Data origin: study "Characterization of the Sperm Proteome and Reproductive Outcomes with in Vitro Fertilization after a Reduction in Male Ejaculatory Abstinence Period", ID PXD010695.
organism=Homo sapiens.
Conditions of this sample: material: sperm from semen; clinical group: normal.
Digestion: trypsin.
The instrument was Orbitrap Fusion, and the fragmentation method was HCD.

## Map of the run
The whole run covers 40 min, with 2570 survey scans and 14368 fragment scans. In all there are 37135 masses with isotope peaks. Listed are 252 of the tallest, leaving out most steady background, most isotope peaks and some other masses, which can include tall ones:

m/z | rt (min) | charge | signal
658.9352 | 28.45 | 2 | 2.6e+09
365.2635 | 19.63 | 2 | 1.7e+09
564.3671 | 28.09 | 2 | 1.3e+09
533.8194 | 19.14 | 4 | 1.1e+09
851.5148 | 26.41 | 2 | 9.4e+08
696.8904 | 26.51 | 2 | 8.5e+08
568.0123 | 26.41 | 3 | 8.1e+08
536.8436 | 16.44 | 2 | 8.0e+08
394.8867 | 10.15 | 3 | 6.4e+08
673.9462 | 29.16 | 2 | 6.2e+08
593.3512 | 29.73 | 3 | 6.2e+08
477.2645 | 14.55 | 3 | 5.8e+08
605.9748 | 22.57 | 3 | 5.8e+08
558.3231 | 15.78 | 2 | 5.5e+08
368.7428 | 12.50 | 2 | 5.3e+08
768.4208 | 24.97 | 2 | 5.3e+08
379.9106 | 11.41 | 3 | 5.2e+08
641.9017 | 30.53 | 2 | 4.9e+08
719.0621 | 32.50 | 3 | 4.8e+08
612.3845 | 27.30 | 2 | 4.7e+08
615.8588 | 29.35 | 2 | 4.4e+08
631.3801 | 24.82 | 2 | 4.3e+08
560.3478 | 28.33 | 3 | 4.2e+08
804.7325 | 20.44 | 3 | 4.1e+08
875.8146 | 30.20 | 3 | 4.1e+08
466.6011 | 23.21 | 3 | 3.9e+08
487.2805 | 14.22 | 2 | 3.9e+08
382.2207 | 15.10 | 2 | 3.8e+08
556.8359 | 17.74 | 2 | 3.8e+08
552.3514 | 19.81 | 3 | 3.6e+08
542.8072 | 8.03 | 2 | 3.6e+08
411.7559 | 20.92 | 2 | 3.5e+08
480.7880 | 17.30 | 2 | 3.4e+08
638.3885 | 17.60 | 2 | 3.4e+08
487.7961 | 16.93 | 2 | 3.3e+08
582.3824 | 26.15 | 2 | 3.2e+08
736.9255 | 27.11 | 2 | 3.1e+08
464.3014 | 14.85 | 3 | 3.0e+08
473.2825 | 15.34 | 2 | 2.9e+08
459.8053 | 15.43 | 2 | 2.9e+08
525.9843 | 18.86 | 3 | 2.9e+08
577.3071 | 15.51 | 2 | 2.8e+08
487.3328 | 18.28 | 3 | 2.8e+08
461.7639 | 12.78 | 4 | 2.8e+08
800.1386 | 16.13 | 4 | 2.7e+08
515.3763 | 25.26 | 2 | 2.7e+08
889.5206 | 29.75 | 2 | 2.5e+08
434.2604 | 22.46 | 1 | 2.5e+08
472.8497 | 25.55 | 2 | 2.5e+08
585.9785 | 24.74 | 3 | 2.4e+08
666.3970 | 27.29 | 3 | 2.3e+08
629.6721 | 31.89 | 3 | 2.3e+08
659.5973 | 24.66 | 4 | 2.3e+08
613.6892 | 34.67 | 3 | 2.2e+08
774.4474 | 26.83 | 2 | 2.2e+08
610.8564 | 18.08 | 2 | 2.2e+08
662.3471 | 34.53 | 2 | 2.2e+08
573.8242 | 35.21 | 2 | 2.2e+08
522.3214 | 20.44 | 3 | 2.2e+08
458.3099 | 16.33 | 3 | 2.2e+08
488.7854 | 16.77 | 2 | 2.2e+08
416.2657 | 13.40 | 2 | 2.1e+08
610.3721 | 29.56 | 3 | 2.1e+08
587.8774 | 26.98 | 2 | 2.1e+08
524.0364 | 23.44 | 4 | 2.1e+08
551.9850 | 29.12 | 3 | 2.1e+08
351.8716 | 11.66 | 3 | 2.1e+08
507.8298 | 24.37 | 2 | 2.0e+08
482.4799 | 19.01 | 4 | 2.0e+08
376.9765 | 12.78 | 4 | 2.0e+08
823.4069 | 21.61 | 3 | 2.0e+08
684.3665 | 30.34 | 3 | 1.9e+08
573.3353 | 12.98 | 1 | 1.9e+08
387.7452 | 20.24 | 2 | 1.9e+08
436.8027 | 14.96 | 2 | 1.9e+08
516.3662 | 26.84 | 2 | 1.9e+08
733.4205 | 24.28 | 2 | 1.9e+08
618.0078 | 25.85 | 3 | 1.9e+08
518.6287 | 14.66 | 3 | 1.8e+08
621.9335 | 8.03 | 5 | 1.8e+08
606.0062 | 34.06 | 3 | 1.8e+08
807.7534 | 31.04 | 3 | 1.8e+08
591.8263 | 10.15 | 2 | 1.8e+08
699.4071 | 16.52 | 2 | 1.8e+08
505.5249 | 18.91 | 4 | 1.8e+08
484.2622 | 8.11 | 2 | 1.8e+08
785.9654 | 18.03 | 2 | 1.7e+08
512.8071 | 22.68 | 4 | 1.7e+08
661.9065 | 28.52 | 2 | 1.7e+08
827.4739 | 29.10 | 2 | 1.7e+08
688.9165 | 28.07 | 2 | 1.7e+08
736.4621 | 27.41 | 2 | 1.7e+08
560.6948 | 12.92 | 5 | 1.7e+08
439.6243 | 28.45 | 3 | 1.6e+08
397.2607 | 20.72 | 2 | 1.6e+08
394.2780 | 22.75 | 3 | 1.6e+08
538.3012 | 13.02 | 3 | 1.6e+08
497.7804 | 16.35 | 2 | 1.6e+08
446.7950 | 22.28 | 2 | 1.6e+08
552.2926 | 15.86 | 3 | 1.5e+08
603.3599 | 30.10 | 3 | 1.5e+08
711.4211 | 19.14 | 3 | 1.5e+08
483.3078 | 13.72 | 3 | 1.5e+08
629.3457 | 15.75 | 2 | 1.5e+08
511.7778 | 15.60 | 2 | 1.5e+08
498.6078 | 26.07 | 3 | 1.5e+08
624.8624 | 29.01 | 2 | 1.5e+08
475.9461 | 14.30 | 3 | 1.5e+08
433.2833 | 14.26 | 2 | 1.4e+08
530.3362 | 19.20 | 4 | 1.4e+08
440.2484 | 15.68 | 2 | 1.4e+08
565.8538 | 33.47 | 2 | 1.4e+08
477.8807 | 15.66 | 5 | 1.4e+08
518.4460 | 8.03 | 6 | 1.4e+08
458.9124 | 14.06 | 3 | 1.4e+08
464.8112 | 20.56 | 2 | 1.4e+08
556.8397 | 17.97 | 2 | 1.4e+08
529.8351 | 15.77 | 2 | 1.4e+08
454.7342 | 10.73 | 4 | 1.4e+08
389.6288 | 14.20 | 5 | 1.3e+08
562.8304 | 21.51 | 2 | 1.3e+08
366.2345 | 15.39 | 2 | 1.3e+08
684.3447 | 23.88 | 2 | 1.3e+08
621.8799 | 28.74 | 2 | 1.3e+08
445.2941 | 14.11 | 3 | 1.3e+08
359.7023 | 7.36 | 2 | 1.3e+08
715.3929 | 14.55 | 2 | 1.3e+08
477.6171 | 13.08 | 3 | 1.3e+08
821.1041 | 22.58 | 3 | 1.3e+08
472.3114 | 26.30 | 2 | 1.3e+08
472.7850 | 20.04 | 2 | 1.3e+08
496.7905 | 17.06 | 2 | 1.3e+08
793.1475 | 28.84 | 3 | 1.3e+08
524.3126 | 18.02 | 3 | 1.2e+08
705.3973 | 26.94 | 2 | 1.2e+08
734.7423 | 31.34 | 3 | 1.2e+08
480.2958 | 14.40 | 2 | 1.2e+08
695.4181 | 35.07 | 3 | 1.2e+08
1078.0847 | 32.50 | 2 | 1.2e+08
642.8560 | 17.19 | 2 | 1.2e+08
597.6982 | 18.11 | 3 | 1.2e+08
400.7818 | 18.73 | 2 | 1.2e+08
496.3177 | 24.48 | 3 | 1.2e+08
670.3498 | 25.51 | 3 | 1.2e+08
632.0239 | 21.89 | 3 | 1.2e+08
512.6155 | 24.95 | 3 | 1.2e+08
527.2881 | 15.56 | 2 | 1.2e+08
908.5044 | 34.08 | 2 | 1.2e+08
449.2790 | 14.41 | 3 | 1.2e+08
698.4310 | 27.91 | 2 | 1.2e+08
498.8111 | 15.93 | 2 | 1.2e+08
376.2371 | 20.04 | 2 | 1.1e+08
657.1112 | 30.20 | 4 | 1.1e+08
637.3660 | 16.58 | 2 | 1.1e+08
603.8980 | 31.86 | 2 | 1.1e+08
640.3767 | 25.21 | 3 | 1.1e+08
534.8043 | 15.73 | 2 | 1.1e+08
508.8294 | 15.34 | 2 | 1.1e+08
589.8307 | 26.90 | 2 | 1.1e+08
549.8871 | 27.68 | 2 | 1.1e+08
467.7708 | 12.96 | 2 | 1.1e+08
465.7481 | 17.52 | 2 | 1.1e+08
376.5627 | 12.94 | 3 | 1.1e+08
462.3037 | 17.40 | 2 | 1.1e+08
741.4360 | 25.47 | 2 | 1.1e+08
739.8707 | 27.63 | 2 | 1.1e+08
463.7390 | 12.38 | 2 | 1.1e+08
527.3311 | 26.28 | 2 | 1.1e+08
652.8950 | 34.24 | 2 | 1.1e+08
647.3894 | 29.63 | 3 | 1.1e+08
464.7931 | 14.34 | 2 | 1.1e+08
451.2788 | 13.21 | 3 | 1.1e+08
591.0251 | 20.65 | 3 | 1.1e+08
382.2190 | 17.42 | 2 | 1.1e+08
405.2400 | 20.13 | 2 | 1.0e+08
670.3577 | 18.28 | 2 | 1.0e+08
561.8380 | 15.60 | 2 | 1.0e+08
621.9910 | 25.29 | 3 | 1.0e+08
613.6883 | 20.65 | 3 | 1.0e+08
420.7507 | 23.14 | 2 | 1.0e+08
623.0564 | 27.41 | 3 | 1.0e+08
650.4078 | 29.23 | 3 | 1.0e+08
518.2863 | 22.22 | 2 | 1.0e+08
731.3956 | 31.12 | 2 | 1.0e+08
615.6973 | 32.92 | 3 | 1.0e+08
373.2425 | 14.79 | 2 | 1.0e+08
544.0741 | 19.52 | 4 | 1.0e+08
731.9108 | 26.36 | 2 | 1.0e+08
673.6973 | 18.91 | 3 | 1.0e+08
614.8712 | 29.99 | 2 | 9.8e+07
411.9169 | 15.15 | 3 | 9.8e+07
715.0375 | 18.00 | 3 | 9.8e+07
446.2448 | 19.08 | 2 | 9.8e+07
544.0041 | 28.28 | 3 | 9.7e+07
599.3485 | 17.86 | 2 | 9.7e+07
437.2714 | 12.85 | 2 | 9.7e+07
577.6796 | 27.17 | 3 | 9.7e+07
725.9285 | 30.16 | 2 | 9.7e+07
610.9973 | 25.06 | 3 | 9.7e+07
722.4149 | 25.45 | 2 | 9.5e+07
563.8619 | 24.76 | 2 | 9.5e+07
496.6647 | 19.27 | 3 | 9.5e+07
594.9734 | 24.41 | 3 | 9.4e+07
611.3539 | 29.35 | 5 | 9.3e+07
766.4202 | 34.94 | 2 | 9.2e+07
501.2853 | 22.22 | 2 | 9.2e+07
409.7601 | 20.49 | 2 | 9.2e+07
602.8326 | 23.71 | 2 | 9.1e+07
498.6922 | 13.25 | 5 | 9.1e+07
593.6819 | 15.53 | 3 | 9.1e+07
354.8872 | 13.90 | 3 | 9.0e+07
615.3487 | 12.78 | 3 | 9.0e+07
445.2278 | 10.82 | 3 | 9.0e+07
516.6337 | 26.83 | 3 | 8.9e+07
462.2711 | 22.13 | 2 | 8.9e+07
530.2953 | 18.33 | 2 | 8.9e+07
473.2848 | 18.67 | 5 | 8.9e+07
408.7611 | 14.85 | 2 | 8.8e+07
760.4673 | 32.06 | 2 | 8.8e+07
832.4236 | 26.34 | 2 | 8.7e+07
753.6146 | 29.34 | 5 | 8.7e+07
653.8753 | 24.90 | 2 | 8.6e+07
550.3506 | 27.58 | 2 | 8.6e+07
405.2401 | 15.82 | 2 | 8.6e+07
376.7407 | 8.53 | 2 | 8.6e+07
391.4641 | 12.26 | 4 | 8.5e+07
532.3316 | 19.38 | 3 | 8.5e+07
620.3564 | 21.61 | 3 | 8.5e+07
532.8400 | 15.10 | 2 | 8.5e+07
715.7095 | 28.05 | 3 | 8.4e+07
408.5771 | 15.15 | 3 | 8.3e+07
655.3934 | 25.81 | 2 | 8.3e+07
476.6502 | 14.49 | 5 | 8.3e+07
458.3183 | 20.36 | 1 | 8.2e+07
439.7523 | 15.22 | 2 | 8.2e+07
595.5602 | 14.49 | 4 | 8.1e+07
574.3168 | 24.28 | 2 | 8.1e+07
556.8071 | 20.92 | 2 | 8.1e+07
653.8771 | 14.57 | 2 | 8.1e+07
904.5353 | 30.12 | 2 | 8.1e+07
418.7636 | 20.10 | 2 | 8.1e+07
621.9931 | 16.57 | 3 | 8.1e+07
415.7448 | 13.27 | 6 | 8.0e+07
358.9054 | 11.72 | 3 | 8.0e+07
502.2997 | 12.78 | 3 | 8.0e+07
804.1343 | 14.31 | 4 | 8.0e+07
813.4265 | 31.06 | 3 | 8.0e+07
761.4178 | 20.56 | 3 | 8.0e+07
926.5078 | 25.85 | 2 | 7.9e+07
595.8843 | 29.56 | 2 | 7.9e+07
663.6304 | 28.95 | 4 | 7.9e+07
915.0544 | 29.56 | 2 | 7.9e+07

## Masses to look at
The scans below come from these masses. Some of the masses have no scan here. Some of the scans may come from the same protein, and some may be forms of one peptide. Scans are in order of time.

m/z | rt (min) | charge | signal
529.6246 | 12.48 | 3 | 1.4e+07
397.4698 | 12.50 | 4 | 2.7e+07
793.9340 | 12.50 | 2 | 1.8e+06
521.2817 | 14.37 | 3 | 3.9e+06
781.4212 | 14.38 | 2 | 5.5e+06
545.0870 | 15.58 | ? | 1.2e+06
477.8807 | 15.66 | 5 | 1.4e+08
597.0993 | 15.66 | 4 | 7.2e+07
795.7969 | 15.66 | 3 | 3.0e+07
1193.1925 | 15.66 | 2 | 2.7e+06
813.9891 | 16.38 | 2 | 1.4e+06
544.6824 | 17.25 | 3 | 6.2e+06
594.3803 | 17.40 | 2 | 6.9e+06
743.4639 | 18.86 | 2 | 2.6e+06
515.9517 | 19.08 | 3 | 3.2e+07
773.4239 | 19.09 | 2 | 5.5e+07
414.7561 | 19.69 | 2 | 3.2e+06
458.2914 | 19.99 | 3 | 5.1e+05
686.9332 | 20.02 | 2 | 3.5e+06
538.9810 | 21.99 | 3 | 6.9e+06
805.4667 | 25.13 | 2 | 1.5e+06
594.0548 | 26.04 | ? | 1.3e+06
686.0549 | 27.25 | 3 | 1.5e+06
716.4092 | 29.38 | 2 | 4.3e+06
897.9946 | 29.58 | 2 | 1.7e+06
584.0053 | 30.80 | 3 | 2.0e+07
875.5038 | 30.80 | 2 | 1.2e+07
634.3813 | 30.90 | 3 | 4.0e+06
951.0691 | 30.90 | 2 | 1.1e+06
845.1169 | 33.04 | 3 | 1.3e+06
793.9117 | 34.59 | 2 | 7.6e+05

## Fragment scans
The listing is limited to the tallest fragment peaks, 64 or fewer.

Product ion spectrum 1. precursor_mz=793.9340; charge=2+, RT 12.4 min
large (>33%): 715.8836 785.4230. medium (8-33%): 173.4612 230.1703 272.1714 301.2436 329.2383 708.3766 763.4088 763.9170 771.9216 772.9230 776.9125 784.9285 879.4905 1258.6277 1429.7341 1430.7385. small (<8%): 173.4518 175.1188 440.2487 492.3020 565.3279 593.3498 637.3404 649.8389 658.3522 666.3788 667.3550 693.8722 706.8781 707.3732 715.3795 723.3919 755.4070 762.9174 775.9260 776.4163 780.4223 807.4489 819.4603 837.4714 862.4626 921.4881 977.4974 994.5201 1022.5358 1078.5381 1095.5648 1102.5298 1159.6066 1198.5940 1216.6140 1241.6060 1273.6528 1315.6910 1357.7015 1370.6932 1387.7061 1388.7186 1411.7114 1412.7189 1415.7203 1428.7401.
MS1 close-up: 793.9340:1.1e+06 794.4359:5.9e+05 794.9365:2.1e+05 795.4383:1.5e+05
Interpreted peaks:
y_1: 175.1188
y_2: 272.1714
y_4: 565.3279
y_5: 666.3788
y_6: 780.4223
y_7: 879.4905
y_7^2: 440.2487
y_8: 994.5201
y_9: 1095.5648
y_10: 1258.6277
b_1: 329.2383
b_2: 492.3020
b_3: 593.3498
b_4: 708.3766
b_5: 807.4489
b_6: 921.4881
b_7: 1022.5358
b_9: 1315.6910
b_9^2: 658.3522
b_10^2: 706.8781
y_7-NH3: 862.4626
y_8-NH3: 977.4974
y_9-NH3: 1078.5381
y_10-NH3: 1241.6060
b_9-NH3^2: 649.8389
a_1: 301.2436
p-H2O^2: 784.9285
p-NH3^2: 785.4230
intact tag: 230.1703
b_10^2 iso1: 707.3732
Leading candidate: [TMT6plex]-VYTDVNTHRPR
Probability correct: 0.99
Source protein: Casein kinase II subunit alpha (CSNK2A1, P68400) (or a close relative)

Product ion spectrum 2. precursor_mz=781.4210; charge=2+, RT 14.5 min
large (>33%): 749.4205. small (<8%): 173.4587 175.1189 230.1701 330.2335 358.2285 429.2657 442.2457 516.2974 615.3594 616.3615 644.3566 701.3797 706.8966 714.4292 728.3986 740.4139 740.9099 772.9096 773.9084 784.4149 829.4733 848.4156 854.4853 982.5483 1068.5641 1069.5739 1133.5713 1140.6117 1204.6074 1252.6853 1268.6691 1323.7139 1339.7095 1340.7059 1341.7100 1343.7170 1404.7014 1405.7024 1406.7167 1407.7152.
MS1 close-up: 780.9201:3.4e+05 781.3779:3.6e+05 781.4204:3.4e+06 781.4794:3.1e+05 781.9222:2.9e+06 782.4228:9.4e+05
Interpreted peaks:
y_1: 175.1189
y_6: 615.3594
y_7: 714.4292
y_11: 1133.5713
y_12: 1204.6074
b_1: 358.2285
b_2: 429.2657
b_3: 516.2974
b_4: 644.3566
b_5: 701.3797
b_6: 848.4156
y_9-CH4SO: 854.4853
y_10-CH4SO: 982.5483
y_11-CH4SO: 1069.5739
y_12-CH4SO: 1140.6117
b_6-CH4SO: 784.4149
b_9-CH4SO: 1068.5641
b_11-CH4SO: 1252.6853
b_12-CH4SO: 1323.7139
a_1: 330.2335
a_4: 616.3615
p-CH4SO^2: 749.4205
p-NH3^2: 772.9096
intact tag: 230.1701
Leading candidate: [TMT6plex]-QASQGM[Oxidation]VGQLAAR
Probability correct: 0.90
Source protein: RuvB-like 2 (RUVBL2, Q9Y230)

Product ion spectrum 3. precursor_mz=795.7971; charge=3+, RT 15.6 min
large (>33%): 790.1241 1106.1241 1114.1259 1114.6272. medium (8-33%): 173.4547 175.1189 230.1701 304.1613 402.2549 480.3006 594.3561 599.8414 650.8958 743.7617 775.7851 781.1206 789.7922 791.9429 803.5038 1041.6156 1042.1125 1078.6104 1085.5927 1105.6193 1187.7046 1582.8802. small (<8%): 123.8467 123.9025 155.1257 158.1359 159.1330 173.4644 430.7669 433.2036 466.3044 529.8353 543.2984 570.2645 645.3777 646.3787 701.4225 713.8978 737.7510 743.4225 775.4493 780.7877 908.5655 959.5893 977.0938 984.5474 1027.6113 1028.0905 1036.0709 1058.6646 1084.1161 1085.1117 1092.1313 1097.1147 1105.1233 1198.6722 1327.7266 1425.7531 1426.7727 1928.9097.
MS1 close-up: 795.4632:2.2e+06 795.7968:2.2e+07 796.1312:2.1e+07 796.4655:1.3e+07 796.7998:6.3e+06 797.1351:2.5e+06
Interpreted peaks:
y_1: 175.1189
y_2: 304.1613
y_3: 433.2036
y_4: 570.2645
y_6: 984.5474
y_7: 1085.5927
y_7^2: 543.2984
y_8: 1198.6722
y_8^2: 599.8414
y_9: 1327.7266
y_10: 1426.7727
y_10^2: 713.8978
y_12: 1582.8802
y_12^2: 791.9429
y_14^2: 1028.0905
b_3: 803.5038
b_3^2: 402.2549
b_4^2: 430.7669
b_5: 959.5893
b_5^2: 480.3006
b_6: 1058.6646
b_6^2: 529.8353
b_7: 1187.7046
b_7^2: 594.3561
b_8^2: 650.8958
b_9^2: 701.4225
b_11^2: 908.5655
b_12^2: 977.0938
b_13^2: 1041.6156
b_14^2: 1106.1241
p-H2O^3: 789.7922
p-NH3^3: 790.1241
intact tag: 230.1701
b_13^2 iso1: 1042.1125
Leading candidate: [TMT6plex]-TK[TMT6plex]DGVVEITGK[TMT6plex]HEER
Probability correct: 0.99
Source protein: Heat shock protein beta-1 (HSPB1, P04792)

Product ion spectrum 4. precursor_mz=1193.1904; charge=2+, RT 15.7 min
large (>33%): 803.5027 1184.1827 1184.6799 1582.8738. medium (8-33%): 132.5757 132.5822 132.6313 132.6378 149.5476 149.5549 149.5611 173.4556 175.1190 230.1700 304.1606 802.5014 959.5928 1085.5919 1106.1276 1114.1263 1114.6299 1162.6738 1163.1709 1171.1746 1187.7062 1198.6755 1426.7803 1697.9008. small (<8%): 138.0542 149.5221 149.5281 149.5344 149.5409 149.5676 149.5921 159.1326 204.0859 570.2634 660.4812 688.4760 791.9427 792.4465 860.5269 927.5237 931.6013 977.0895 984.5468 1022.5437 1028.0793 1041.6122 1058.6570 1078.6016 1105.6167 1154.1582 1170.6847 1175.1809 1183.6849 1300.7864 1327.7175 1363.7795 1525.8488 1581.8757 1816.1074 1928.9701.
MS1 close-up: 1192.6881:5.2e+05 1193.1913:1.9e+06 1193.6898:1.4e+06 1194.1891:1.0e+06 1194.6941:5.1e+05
Same neutral mass as scan 3, at another charge and at about the same time. The peaks in common include scan 3's y_6, y_7, y_8, y_9, y_10, y_12, y_12^2 and y_14^2.
Interpreted peaks:
y_1: 175.1190
y_2: 304.1606
y_4: 570.2634
y_5: 927.5237
y_6: 984.5468
y_7: 1085.5919
y_8: 1198.6755
y_9: 1327.7175
y_10: 1426.7803
y_11: 1525.8488
y_12: 1582.8738
y_12^2: 791.9427
y_13: 1697.9008
y_14^2: 1028.0793
b_2: 688.4760
b_3: 803.5027
b_4: 860.5269
b_5: 959.5928
b_6: 1058.6570
b_7: 1187.7062
b_8: 1300.7864
b_11: 1816.1074
b_12^2: 977.0895
b_13^2: 1041.6122
b_14^2: 1106.1276
b_7-NH3: 1170.6847
a_2: 660.4812
a_5: 931.6013
p-H2O^2: 1184.1827
p-NH3^2: 1184.6799
intact tag: 230.1700
y_12^2 iso1: 792.4465
Leading candidate: [TMT6plex]-TK[TMT6plex]DGVVEITGK[TMT6plex]HEER
Probability correct: 0.99
Source protein: Heat shock protein beta-1 (HSPB1, P04792)

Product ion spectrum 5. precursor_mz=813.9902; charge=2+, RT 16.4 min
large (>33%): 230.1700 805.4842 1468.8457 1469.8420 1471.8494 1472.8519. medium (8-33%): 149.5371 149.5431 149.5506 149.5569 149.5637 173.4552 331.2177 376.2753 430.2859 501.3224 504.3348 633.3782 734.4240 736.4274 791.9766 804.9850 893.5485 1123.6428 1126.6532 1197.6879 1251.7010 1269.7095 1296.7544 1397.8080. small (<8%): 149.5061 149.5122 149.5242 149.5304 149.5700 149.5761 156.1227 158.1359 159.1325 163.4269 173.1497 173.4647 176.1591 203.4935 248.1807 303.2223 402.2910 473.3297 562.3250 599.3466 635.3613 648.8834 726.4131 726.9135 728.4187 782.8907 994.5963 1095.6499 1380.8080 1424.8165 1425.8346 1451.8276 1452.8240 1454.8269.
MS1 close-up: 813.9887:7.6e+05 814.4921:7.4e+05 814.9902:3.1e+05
Interpreted peaks: none
Leading candidate: unidentified

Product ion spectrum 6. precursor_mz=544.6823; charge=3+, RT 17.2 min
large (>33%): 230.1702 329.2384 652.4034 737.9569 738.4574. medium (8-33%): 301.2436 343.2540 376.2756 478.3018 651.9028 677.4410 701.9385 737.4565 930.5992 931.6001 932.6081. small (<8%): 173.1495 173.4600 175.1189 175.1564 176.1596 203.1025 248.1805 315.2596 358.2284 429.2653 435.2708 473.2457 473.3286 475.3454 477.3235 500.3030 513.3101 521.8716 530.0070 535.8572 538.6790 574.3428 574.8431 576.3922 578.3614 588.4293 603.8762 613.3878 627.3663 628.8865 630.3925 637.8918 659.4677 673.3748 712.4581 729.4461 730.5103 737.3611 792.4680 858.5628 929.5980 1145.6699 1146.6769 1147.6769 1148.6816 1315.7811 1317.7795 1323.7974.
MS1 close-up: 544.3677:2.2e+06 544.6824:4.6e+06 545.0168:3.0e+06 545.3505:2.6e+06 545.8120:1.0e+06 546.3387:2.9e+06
Interpreted peaks:
y_1: 376.2756
y_2: 477.3235
y_3: 576.3922
y_4: 677.4410
y_5: 792.4680
y_7^2: 603.8762
y_8^2: 652.4034
y_8^3: 435.2708
b_1: 329.2384
b_5^2: 478.3018
b_7^2: 578.3614
b_8^2: 628.8865
a_1: 301.2436
p-H2O^3: 538.6790
int(K[TMT6plex]DT): 574.3428
int(PGK[TMT6plex]D): 627.3663
intact tag: 230.1702
Leading candidate: [TMT6plex]-VPGK[TMT6plex]DTVTK[TMT6plex]
Probability correct: 0.99
Source protein: Trifunctional enzyme subunit beta, mitochondrial (HADHB, P55084)

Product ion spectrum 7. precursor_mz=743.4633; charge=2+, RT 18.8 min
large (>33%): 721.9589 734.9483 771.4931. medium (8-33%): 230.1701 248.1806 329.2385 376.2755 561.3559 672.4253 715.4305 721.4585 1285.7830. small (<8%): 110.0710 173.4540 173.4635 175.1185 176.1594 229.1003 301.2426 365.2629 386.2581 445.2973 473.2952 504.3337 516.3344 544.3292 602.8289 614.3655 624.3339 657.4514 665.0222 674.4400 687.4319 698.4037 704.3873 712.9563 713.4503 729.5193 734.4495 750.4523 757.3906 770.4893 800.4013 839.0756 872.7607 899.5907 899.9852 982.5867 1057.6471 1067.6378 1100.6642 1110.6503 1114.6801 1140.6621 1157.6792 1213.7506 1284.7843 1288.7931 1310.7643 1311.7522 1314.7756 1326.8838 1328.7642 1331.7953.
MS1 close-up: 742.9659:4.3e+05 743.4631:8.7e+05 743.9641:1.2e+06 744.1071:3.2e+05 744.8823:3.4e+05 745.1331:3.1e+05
Interpreted peaks: none
Leading candidate: none found

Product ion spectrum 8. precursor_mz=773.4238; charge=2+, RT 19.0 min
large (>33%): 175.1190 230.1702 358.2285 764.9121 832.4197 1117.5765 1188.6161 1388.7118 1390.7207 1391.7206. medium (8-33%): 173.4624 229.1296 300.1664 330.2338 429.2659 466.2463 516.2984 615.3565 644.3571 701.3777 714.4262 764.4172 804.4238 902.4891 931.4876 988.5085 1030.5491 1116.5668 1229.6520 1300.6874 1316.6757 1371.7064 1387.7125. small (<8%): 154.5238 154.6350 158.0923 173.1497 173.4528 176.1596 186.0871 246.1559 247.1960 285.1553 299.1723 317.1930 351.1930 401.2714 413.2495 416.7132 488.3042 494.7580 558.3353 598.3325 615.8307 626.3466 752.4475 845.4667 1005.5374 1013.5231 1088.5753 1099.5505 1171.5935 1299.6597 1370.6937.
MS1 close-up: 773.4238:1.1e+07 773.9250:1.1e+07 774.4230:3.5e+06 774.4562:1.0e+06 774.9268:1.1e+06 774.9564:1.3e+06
Against scan 2, the neutral mass is about 15.99 Da lighter. Shared peaks include that scan's b_1, b_2, b_3, b_4, b_5, y_1, y_6 and y_7. Moved by the same mass: scan 2's b_6 to 832.4197, y_11 to 1117.5765, y_12 to 1188.6161.
Interpreted peaks:
y_1: 175.1190
y_2: 246.1559
y_3: 317.1930
y_5: 558.3353
y_6: 615.3565
y_7: 714.4262
y_8: 845.4667
y_9: 902.4891
y_10: 1030.5491
y_11: 1117.5765
y_12: 1188.6161
b_1: 358.2285
b_2: 429.2659
b_3: 516.2984
b_4: 644.3571
b_5: 701.3777
b_6: 832.4197
b_7: 931.4876
b_8: 988.5085
b_9: 1116.5668
b_10: 1229.6520
b_11: 1300.6874
y_1-NH3: 158.0923
y_2-NH3: 229.1296
y_3-NH3: 300.1664
y_4-NH3: 413.2495
y_6-NH3: 598.3325
y_10-NH3: 1013.5231
y_12-NH3: 1171.5935
b_4-H2O: 626.3466
b_9-NH3: 1099.5505
a_1: 330.2338
a_2: 401.2714
a_3: 488.3042
a_6: 804.4238
a_9: 1088.5753
p-H2O^2: 764.4172
p-NH3^2: 764.9121
int(QG): 186.0871
int(VGQ): 285.1553
int(GQL): 299.1723
intact tag: 230.1702
Leading candidate: [TMT6plex]-QASQGMVGQLAAR
Probability correct: 0.99
Source protein: RuvB-like 2 (RUVBL2, Q9Y230)

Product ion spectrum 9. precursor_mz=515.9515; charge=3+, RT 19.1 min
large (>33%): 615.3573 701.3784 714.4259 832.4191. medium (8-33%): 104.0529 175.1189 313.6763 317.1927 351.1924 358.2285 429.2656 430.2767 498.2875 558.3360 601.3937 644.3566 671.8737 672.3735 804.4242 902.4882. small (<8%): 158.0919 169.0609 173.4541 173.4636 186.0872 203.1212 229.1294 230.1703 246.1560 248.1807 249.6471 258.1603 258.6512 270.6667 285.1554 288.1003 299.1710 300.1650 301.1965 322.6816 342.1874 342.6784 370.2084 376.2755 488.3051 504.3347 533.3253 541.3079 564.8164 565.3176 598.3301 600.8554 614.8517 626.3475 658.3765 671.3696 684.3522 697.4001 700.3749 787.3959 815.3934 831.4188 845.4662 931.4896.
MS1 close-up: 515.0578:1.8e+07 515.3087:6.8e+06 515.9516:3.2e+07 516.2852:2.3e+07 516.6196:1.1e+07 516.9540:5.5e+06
The same neutral mass as scan 8, in a different charge state and at about the same time. The peaks in common include scan 8's y_1, y_2, y_3, y_5, y_6, y_7, y_8 and y_9.
Interpreted peaks:
y_1: 175.1189
y_2: 246.1560
y_3: 317.1927
y_4: 430.2767
y_5: 558.3360
y_6: 615.3573
y_7: 714.4259
y_8: 845.4662
y_9: 902.4882
b_1: 358.2285
b_2: 429.2656
b_4: 644.3566
b_5: 701.3784
b_6: 832.4191
b_7: 931.4896
y_1-NH3: 158.0919
y_2-NH3: 229.1294
y_3-NH3: 300.1650
y_5-NH3: 541.3079
y_6-NH3: 598.3301
y_7-NH3: 697.4001
b_3-H2O: 498.2875
b_4-H2O: 626.3475
b_5-NH3: 684.3522
b_6-NH3: 815.3934
a_3: 488.3051
a_6: 804.4242
int(QG): 186.0872
int(VGQ): 285.1554
int(GQL): 299.1710
int(GQLA): 370.2084
immonium M: 104.0529
intact tag: 230.1703
Leading candidate: [TMT6plex]-QASQGMVGQLAAR
Probability correct: 0.99
Source protein: RuvB-like 2 (RUVBL2, Q9Y230)

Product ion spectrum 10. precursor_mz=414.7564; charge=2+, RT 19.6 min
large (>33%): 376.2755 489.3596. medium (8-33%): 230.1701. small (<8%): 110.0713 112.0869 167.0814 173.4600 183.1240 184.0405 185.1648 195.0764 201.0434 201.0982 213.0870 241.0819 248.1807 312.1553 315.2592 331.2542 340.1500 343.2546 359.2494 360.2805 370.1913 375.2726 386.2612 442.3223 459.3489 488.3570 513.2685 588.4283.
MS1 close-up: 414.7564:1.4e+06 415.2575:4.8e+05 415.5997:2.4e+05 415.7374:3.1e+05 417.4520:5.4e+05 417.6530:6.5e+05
Interpreted peaks: none
Leading candidate: not identified

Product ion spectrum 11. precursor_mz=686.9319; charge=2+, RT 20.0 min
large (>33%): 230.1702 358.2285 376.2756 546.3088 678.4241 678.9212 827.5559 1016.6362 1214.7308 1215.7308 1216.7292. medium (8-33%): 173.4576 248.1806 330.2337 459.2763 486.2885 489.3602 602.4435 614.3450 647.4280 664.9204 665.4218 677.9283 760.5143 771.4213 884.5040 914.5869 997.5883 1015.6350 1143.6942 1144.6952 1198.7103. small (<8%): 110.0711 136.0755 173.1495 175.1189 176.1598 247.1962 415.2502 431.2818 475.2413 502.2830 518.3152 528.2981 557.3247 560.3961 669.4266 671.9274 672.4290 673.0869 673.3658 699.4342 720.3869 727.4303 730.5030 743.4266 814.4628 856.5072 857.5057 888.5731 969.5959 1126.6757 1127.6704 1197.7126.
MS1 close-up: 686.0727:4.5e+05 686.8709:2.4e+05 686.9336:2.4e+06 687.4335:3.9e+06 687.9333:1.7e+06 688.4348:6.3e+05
Interpreted peaks:
y_1: 376.2756
y_2: 489.3602
y_3: 602.4435
y_4: 730.5030
y_5: 827.5559
y_6: 914.5869
y_7: 1015.6350
b_1: 358.2285
b_2: 459.2763
b_3: 546.3088
b_5: 771.4213
b_6: 884.5040
b_7: 997.5883
b_3-H2O: 528.2981
a_1: 330.2337
a_2: 431.2818
a_3: 518.3152
a_5: 743.4266
a_6: 856.5072
a_7: 969.5959
p-H2O^2: 677.9283
p-NH3^2: 678.4241
intact tag: 230.1702
p-NH3^2 iso1: 678.9212
a_6 iso1: 857.5057
y_7 iso1: 1016.6362
Leading candidate: [TMT6plex]-QTSPQLLK[TMT6plex]
Probability correct: 0.99
Source protein: Probable E3 ubiquitin-protein ligase HERC4 (HERC4, Q5GLZ8)

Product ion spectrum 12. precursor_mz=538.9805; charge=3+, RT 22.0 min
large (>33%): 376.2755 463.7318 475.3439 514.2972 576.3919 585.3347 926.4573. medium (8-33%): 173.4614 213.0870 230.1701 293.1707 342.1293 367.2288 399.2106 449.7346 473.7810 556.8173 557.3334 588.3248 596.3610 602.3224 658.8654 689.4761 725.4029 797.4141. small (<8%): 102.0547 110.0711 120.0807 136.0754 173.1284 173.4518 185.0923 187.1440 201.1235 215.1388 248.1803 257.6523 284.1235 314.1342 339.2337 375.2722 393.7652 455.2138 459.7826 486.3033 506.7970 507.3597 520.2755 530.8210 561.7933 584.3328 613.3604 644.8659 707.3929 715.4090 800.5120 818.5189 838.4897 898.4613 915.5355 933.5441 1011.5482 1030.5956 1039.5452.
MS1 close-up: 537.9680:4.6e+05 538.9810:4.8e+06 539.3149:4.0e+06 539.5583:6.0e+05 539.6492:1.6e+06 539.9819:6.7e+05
Interpreted peaks:
y_1: 376.2755
y_2: 475.3439
y_3: 576.3919
y_4: 689.4761
y_5: 818.5189
y_6: 933.5441
y_7: 1030.5956
b_1: 367.2288
b_2: 514.2972
b_2^2: 257.6523
b_3: 585.3347
b_3^2: 293.1707
b_5: 797.4141
b_5^2: 399.2106
b_6: 926.4573
b_6^2: 463.7318
b_7: 1039.5452
b_7^2: 520.2755
y_5-H2O: 800.5120
y_6-H2O: 915.5355
y_7-H2O^2: 506.7970
b_8-H2O^2: 561.7933
a_1: 339.2337
a_2: 486.3033
a_6: 898.4613
a_7: 1011.5482
int(TV-CO): 173.1284
int(PD-CO): 185.0923
int(LT-CO): 187.1440
int(TV): 201.1235
int(PD): 213.0870
int(LT): 215.1388
int(APD): 284.1235
int(PDE): 342.1293
int(PDEL): 455.2138
immonium E: 102.0547
immonium H: 110.0711
immonium F: 120.0807
intact tag: 230.1701
Leading candidate: [TMT6plex]-HFAPDELTVK[TMT6plex]
Probability correct: 0.99
Source protein: Heat shock protein beta-1 (HSPB1, P04792)

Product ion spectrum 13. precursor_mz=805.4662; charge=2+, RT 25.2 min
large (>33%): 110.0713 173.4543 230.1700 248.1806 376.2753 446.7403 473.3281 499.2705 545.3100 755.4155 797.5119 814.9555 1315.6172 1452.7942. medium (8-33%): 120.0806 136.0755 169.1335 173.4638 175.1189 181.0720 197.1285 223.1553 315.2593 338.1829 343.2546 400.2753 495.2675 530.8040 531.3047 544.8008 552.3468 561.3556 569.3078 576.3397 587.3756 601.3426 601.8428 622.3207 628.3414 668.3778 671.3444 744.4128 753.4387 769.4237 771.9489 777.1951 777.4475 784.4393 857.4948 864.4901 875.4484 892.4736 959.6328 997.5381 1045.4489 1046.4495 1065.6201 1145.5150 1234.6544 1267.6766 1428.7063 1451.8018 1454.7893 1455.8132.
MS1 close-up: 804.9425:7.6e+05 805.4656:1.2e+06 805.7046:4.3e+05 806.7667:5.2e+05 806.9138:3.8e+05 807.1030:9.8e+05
Interpreted peaks:
y_1: 376.2753
y_4: 753.4387
y_7: 1065.6201
y_9: 1267.6766
b_1: 343.2546
b_3: 545.3100
b_5: 744.4128
b_6: 857.4948
b_9: 1234.6544
a_1: 315.2593
immonium Y: 136.0755
intact tag: 230.1700
Leading candidate: [TMT6plex]-LSDAQIYVDK[TMT6plex]
Probability correct: 0.99
Source protein: Interferon-induced protein with tetratricopeptide repeats 3 (IFIT3, O14879)

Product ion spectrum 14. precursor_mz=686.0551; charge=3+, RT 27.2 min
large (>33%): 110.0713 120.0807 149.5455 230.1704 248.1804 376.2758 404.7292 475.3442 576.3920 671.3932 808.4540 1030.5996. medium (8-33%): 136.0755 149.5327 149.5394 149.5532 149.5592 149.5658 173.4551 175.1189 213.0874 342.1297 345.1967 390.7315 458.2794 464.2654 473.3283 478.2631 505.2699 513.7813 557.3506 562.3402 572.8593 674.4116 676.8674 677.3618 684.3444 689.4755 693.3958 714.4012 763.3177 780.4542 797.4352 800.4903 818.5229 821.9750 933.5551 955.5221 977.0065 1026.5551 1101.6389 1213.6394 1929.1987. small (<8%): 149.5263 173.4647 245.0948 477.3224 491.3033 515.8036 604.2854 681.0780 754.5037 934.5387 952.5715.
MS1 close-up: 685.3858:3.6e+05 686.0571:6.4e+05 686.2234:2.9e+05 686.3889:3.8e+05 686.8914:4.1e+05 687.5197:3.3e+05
Relative to scan 12, the neutral mass is about 441.22 Da heavier. Recurring here: scan 12's y_1, y_2, y_3, y_4, y_5, y_6 and y_7. Moved by the same mass, divided by the ion's charge: scan 12's b_1 to 808.4540 (b_5 here), b_2 to 955.5221 (b_6 here), b_2^2 to 478.2631 (b_6^2 here), b_3 to 1026.5551 (b_7 here), b_3^2 to 513.7813 (b_7^2 here).
Interpreted peaks:
y_1: 376.2758
y_2: 475.3442
y_3: 576.3920
y_4: 689.4755
y_5: 818.5229
y_6: 933.5551
y_7: 1030.5996
y_7^2: 515.8036
y_8: 1101.6389
b_2: 458.2794
b_3: 557.3506
b_4: 671.3932
b_5: 808.4540
b_5^2: 404.7292
b_6: 955.5221
b_6^2: 478.2631
b_7: 1026.5551
b_7^2: 513.7813
b_10^2: 684.3444
b_7-NH3^2: 505.2699
a_5: 780.4542
int(PD): 213.0874
int(PDE): 342.1297
immonium H: 110.0713
immonium F: 120.0807
intact tag: 230.1704
Leading candidate: [TMT6plex]-LDVNHFAPDELTVK[TMT6plex]
Probability correct: 0.99
Source protein: Heat shock protein beta-1 (HSPB1, P04792)

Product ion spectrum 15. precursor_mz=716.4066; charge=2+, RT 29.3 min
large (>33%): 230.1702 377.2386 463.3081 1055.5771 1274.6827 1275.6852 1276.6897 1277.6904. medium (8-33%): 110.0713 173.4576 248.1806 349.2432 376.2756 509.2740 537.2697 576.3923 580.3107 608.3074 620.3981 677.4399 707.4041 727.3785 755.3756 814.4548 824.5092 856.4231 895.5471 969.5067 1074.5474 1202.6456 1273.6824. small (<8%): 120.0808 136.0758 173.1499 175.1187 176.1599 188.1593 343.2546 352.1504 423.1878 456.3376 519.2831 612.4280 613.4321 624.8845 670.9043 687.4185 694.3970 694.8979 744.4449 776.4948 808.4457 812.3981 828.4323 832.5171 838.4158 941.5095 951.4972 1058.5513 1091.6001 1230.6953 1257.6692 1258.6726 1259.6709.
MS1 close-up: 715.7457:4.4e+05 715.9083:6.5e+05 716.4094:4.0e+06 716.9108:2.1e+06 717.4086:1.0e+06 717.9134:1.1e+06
Interpreted peaks:
y_1: 376.2756
y_2: 463.3081
y_3: 576.3923
y_4: 677.4399
y_5: 824.5092
y_6: 895.5471
y_7: 1055.5771
b_1: 377.2386
b_2: 537.2697
b_3: 608.3074
b_4: 755.3756
b_5: 856.4231
b_6: 969.5067
y_7-H2O^2: 519.2831
b_5-H2O: 838.4158
b_6-H2O: 951.4972
a_1: 349.2432
a_2: 509.2740
a_3: 580.3107
a_4: 727.3785
a_5: 828.4323
a_6: 941.5095
p-H2O^2: 707.4041
immonium F: 120.0808
intact tag: 230.1702
Leading candidate: [TMT6plex]-FC[Carbamidomethyl]AFTLSK[TMT6plex]
Probability correct: 0.99
Source protein: Dihydroxyacetone phosphate acyltransferase (GNPAT, O15228)

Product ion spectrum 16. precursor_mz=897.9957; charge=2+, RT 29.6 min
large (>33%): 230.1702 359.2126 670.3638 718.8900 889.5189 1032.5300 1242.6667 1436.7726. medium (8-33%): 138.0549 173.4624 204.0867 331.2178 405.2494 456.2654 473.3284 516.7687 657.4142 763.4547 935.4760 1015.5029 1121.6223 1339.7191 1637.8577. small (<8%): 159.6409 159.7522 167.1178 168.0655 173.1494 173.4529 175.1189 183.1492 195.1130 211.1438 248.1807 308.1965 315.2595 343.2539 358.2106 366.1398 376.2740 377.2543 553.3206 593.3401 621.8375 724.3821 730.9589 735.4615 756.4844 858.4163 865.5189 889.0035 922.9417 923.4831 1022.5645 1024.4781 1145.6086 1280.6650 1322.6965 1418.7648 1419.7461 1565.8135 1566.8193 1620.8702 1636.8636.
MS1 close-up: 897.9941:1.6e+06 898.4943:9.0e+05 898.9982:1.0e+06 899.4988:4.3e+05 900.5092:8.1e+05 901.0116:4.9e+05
Interpreted peaks:
y_1: 175.1189
y_5: 593.3401
y_6: 724.3821
y_8: 935.4760
y_9: 1032.5300
y_9^2: 516.7687
y_10: 1145.6086
y_11: 1242.6667
y_11^2: 621.8375
y_12: 1339.7191
y_12^2: 670.3638
y_13: 1436.7726
y_13^2: 718.8900
b_1: 359.2126
b_2: 456.2654
b_3: 553.3206
b_5: 763.4547
b_13: 1620.8702
y_9-NH3: 1015.5029
y_12-NH3: 1322.6965
y_13-H2O: 1418.7648
y_13-NH3: 1419.7461
a_1: 331.2178
a_5: 735.4615
int(PP-CO): 167.1178
int(PL-CO): 183.1492
int(PP): 195.1130
int(PL): 211.1438
int(PPL): 308.1965
int(PPPL): 405.2494
intact tag: 230.1702
Leading candidate: [TMT6plex]-EPPPLPPNMTFGIR
Probability correct: 0.99
Source protein: Cilia- and flagella-associated protein 77 (CFAP77, Q6ZQR2)

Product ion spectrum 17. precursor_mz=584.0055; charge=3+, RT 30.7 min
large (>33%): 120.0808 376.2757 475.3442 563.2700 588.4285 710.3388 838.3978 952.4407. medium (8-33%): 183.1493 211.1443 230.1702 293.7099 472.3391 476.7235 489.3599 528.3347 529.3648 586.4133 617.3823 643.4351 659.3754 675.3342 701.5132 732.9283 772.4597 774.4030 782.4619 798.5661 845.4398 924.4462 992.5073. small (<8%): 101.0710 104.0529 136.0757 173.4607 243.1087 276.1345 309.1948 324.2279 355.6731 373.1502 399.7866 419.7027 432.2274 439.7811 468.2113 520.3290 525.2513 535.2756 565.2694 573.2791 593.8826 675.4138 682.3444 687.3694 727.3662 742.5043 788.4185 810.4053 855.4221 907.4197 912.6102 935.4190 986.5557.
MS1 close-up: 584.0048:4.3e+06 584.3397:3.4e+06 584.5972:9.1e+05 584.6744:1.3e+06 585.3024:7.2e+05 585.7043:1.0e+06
Interpreted peaks:
y_1: 376.2757
y_2: 475.3442
y_3: 588.4285
y_4: 701.5132
y_5: 798.5661
y_5^2: 399.7866
y_6: 912.6102
b_2: 432.2274
b_3: 563.2700
b_4: 710.3388
b_5: 838.3978
b_6: 952.4407
b_6-NH3: 935.4190
a_3: 535.2756
a_4: 682.3444
a_5: 810.4053
a_6: 924.4462
int(PL-CO): 183.1493
int(PL): 211.1443
int(QN): 243.1087
int(FQ): 276.1345
int(PLI): 324.2279
immonium Q: 101.0710
immonium M: 104.0529
immonium F: 120.0808
intact tag: 230.1702
Leading candidate: [TMT6plex]-DSMFQNPLIVK[TMT6plex]
Probability correct: 0.99
Source protein: Cilia- and flagella-associated protein 77 (CFAP77, Q6ZQR2)

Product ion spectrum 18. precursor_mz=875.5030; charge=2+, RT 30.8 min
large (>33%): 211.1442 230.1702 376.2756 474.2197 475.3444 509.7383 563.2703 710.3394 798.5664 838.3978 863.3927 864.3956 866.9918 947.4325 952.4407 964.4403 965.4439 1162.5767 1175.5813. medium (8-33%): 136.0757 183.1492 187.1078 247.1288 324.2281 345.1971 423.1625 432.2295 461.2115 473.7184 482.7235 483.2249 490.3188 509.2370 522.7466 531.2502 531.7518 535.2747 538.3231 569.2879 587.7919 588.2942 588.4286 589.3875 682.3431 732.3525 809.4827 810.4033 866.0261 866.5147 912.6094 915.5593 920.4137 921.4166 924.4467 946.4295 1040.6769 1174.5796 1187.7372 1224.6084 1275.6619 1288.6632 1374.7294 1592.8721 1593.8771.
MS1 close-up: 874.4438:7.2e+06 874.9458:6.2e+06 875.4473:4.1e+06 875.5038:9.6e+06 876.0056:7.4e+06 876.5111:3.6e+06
Same neutral mass as scan 17, at another charge and at about the same time. The peaks in common include that scan's b_4, b_5, b_6, y_1, y_2, y_3, y_5 and y_6.
Interpreted peaks:
y_1: 376.2756
y_2: 475.3444
y_3: 588.4286
y_5: 798.5664
y_6: 912.6094
y_7: 1040.6769
y_8: 1187.7372
b_1: 345.1971
b_2: 432.2295
b_3: 563.2703
b_4: 710.3394
b_5: 838.3978
b_6: 952.4407
b_8: 1162.5767
b_9: 1275.6619
b_10: 1374.7294
a_3: 535.2747
a_4: 682.3431
a_5: 810.4033
a_6: 924.4467
p-NH3^2: 866.9918
int(PLI): 324.2281
intact tag: 230.1702
Leading candidate: [TMT6plex]-DSMFQNPLIVK[TMT6plex]
Probability correct: 0.99
Source protein: Cilia- and flagella-associated protein 77 (CFAP77, Q6ZQR2)

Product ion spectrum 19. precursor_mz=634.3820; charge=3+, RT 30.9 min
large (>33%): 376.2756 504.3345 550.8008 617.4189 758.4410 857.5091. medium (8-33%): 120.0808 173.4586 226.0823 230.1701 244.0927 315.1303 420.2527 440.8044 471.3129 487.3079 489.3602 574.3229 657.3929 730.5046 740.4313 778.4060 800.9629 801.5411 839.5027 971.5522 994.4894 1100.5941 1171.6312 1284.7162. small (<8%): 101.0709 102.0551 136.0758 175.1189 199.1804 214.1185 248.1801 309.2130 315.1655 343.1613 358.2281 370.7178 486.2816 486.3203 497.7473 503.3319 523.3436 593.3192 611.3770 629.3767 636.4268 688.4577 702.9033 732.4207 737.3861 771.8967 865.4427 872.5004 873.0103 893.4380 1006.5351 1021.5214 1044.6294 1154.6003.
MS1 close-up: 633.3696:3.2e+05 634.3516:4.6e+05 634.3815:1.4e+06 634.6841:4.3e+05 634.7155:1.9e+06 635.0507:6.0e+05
Interpreted peaks:
y_1: 376.2756
y_2: 504.3345
y_3: 617.4189
y_3^2: 309.2130
y_4: 730.5046
y_5: 801.5411
y_7: 1044.6294
b_1: 358.2281
b_2: 471.3129
b_3: 657.3929
b_4: 758.4410
b_5: 857.5091
b_6: 971.5522
b_7: 1100.5941
b_8: 1171.6312
b_9: 1284.7162
y_2-H2O: 486.3203
y_2-NH3: 487.3079
b_4-H2O: 740.4313
b_5-H2O: 839.5027
b_8-NH3: 1154.6003
int(VN): 214.1185
int(NE-H2O): 226.0823
int(NE): 244.0927
int(NEA): 315.1303
int(TVN): 315.1655
int(VNE): 343.1613
immonium Q: 101.0709
immonium E: 102.0551
intact tag: 230.1701
Leading candidate: [TMT6plex]-QIWTVNEALIQK[TMT6plex]
Probability correct: 0.99
Source protein: Probable E3 ubiquitin-protein ligase HERC4 (HERC4, Q5GLZ8)

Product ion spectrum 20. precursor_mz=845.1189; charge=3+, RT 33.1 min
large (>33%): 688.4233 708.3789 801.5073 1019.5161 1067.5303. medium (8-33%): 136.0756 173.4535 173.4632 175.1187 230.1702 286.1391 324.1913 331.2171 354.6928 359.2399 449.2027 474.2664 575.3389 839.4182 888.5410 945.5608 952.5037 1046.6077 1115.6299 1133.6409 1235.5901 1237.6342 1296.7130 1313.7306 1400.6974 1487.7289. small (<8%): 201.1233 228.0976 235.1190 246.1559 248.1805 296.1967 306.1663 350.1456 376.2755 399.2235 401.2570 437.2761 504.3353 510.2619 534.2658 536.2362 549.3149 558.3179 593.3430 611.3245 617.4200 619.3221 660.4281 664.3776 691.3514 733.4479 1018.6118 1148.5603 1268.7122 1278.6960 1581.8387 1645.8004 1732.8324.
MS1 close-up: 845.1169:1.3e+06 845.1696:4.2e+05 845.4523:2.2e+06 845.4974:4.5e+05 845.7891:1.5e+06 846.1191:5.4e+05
Interpreted peaks:
y_1: 175.1187
y_2: 246.1559
y_3: 359.2399
y_4: 474.2664
y_5: 611.3245
y_5^2: 306.1663
y_6: 708.3789
y_6^2: 354.6928
y_7: 839.4182
y_8: 952.5037
y_9: 1067.5303
y_9^2: 534.2658
y_10: 1237.6342
y_10^2: 619.3221
y_11: 1400.6974
y_12: 1487.7289
y_14: 1645.8004
y_15: 1732.8324
b_1: 331.2171
b_3: 575.3389
b_4: 688.4233
b_5: 801.5073
b_6: 888.5410
b_7: 945.5608
b_8: 1046.6077
b_9: 1133.6409
b_10: 1296.7130
b_12: 1581.8387
y_6-NH3: 691.3514
b_9-H2O: 1115.6299
b_10-H2O: 1278.6960
a_4: 660.4281
a_8: 1018.6118
a_10: 1268.7122
int(LS): 201.1233
int(PH): 235.1190
int(K[Acetyl]D): 286.1391
int(PHD): 350.1456
int(K[Acetyl]DL): 399.2235
int(YK[Acetyl]D): 449.2027
int(SYK[Acetyl]D): 536.2362
immonium Y: 136.0756
intact tag: 230.1702
Leading candidate: [TMT6plex]-TPFLLSGTSYK[Acetyl]DLMPHDLAR
Probability correct: 0.90
Source protein: Trifunctional enzyme subunit beta, mitochondrial (HADHB, P55084)

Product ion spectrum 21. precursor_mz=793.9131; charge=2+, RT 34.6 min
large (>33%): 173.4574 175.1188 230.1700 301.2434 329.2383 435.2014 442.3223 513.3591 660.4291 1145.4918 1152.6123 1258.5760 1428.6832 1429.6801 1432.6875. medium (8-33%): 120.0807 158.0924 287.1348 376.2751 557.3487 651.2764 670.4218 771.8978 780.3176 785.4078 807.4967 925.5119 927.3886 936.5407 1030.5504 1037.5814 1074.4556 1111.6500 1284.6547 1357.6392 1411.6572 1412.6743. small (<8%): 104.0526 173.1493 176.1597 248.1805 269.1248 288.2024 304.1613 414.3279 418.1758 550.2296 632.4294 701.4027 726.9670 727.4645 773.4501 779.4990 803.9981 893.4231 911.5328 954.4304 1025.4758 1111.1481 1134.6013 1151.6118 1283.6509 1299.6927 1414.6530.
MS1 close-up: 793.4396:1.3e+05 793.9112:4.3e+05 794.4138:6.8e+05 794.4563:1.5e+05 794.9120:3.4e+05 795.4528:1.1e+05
Interpreted peaks:
y_1: 175.1188
y_2: 304.1613
y_3: 435.2014
y_4: 550.2296
y_5: 651.2764
y_6: 780.3176
y_7: 927.3886
y_8: 1074.4556
y_9: 1145.4918
y_10: 1258.5760
b_1: 329.2383
b_2: 442.3223
b_3: 513.3591
b_4: 660.4291
b_5: 807.4967
b_6: 936.5407
b_7: 1037.5814
b_8: 1152.6123
b_9: 1283.6509
y_1-NH3: 158.0924
y_2-NH3: 287.1348
y_3-NH3: 418.1758
b_8-H2O: 1134.6013
a_1: 301.2434
a_2: 414.3279
a_4: 632.4294
a_5: 779.4990
immonium M: 104.0526
immonium F: 120.0807
intact tag: 230.1700
b_9 iso1: 1284.6547
Leading candidate: [TMT6plex]-VLAFFETDMER
Probability correct: 0.99
Source protein: KIF-binding protein (KIFBP, Q96EK5)

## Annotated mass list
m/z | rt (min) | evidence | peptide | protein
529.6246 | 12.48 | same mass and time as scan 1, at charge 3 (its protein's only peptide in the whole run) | [TMT6plex]-VYTDVNTHRPR | CSNK2A1 (or a close relative) (rests on one peptide)
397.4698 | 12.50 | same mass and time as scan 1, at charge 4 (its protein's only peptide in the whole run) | [TMT6plex]-VYTDVNTHRPR | CSNK2A1 (or a close relative) (rests on one peptide)
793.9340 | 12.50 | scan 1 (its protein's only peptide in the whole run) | [TMT6plex]-VYTDVNTHRPR | CSNK2A1 (or a close relative) (rests on one peptide)
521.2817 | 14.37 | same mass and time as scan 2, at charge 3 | [TMT6plex]-QASQGM[Oxidation]VGQLAAR | RUVBL2
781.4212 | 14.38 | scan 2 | [TMT6plex]-QASQGM[Oxidation]VGQLAAR | RUVBL2
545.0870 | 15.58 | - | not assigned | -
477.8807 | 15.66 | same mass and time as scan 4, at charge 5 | [TMT6plex]-TK[TMT6plex]DGVVEITGK[TMT6plex]HEER | HSPB1
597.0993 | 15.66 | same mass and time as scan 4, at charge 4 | [TMT6plex]-TK[TMT6plex]DGVVEITGK[TMT6plex]HEER | HSPB1
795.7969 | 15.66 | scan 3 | [TMT6plex]-TK[TMT6plex]DGVVEITGK[TMT6plex]HEER | HSPB1
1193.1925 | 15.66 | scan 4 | [TMT6plex]-TK[TMT6plex]DGVVEITGK[TMT6plex]HEER | HSPB1
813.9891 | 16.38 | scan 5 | not assigned | -
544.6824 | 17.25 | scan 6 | [TMT6plex]-VPGK[TMT6plex]DTVTK[TMT6plex] | HADHB
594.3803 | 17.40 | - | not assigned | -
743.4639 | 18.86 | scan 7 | not assigned | -
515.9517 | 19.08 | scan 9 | [TMT6plex]-QASQGMVGQLAAR | RUVBL2
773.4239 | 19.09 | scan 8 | [TMT6plex]-QASQGMVGQLAAR | RUVBL2
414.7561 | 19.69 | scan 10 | not assigned | -
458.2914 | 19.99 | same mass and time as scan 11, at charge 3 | [TMT6plex]-QTSPQLLK[TMT6plex] | HERC4
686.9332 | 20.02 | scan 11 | [TMT6plex]-QTSPQLLK[TMT6plex] | HERC4
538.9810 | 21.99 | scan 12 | [TMT6plex]-HFAPDELTVK[TMT6plex] | HSPB1
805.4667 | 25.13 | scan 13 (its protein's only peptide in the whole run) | [TMT6plex]-LSDAQIYVDK[TMT6plex] | IFIT3 (rests on one peptide)
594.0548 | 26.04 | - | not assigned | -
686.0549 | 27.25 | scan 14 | [TMT6plex]-LDVNHFAPDELTVK[TMT6plex] | HSPB1
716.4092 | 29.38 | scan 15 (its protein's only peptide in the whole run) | [TMT6plex]-FC[Carbamidomethyl]AFTLSK[TMT6plex] | GNPAT (rests on one peptide)
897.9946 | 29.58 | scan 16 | [TMT6plex]-EPPPLPPNMTFGIR | CFAP77
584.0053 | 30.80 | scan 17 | [TMT6plex]-DSMFQNPLIVK[TMT6plex] | CFAP77
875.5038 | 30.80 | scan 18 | [TMT6plex]-DSMFQNPLIVK[TMT6plex] | CFAP77
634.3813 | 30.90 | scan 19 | [TMT6plex]-QIWTVNEALIQK[TMT6plex] | HERC4
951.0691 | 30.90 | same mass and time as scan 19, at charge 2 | [TMT6plex]-QIWTVNEALIQK[TMT6plex] | HERC4
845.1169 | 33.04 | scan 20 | [TMT6plex]-TPFLLSGTSYK[Acetyl]DLMPHDLAR | HADHB
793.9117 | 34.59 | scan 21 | [TMT6plex]-VLAFFETDMER | KIFBP

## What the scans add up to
- Scans 3, 4, 12 and 14: 3 peptides of Heat shock protein beta-1 (HSPB1, P04792). These scans cover residues 99-127 of its 205 residues.
- Scans 6 and 20: 2 peptides of Trifunctional enzyme subunit beta, mitochondrial (HADHB, P55084). These scans cover residues 62-81 and 269-277 of its 474 residues.
- Scans 11 and 19: 2 peptides of Probable E3 ubiquitin-protein ligase HERC4 (HERC4, Q5GLZ8). These scans cover residues 178-185 and 398-409 of its 1057 residues.
- Scans 16, 17 and 18: 2 peptides of Cilia- and flagella-associated protein 77 (CFAP77, Q6ZQR2). These scans cover residues 55-65 and 196-209 of its 320 residues.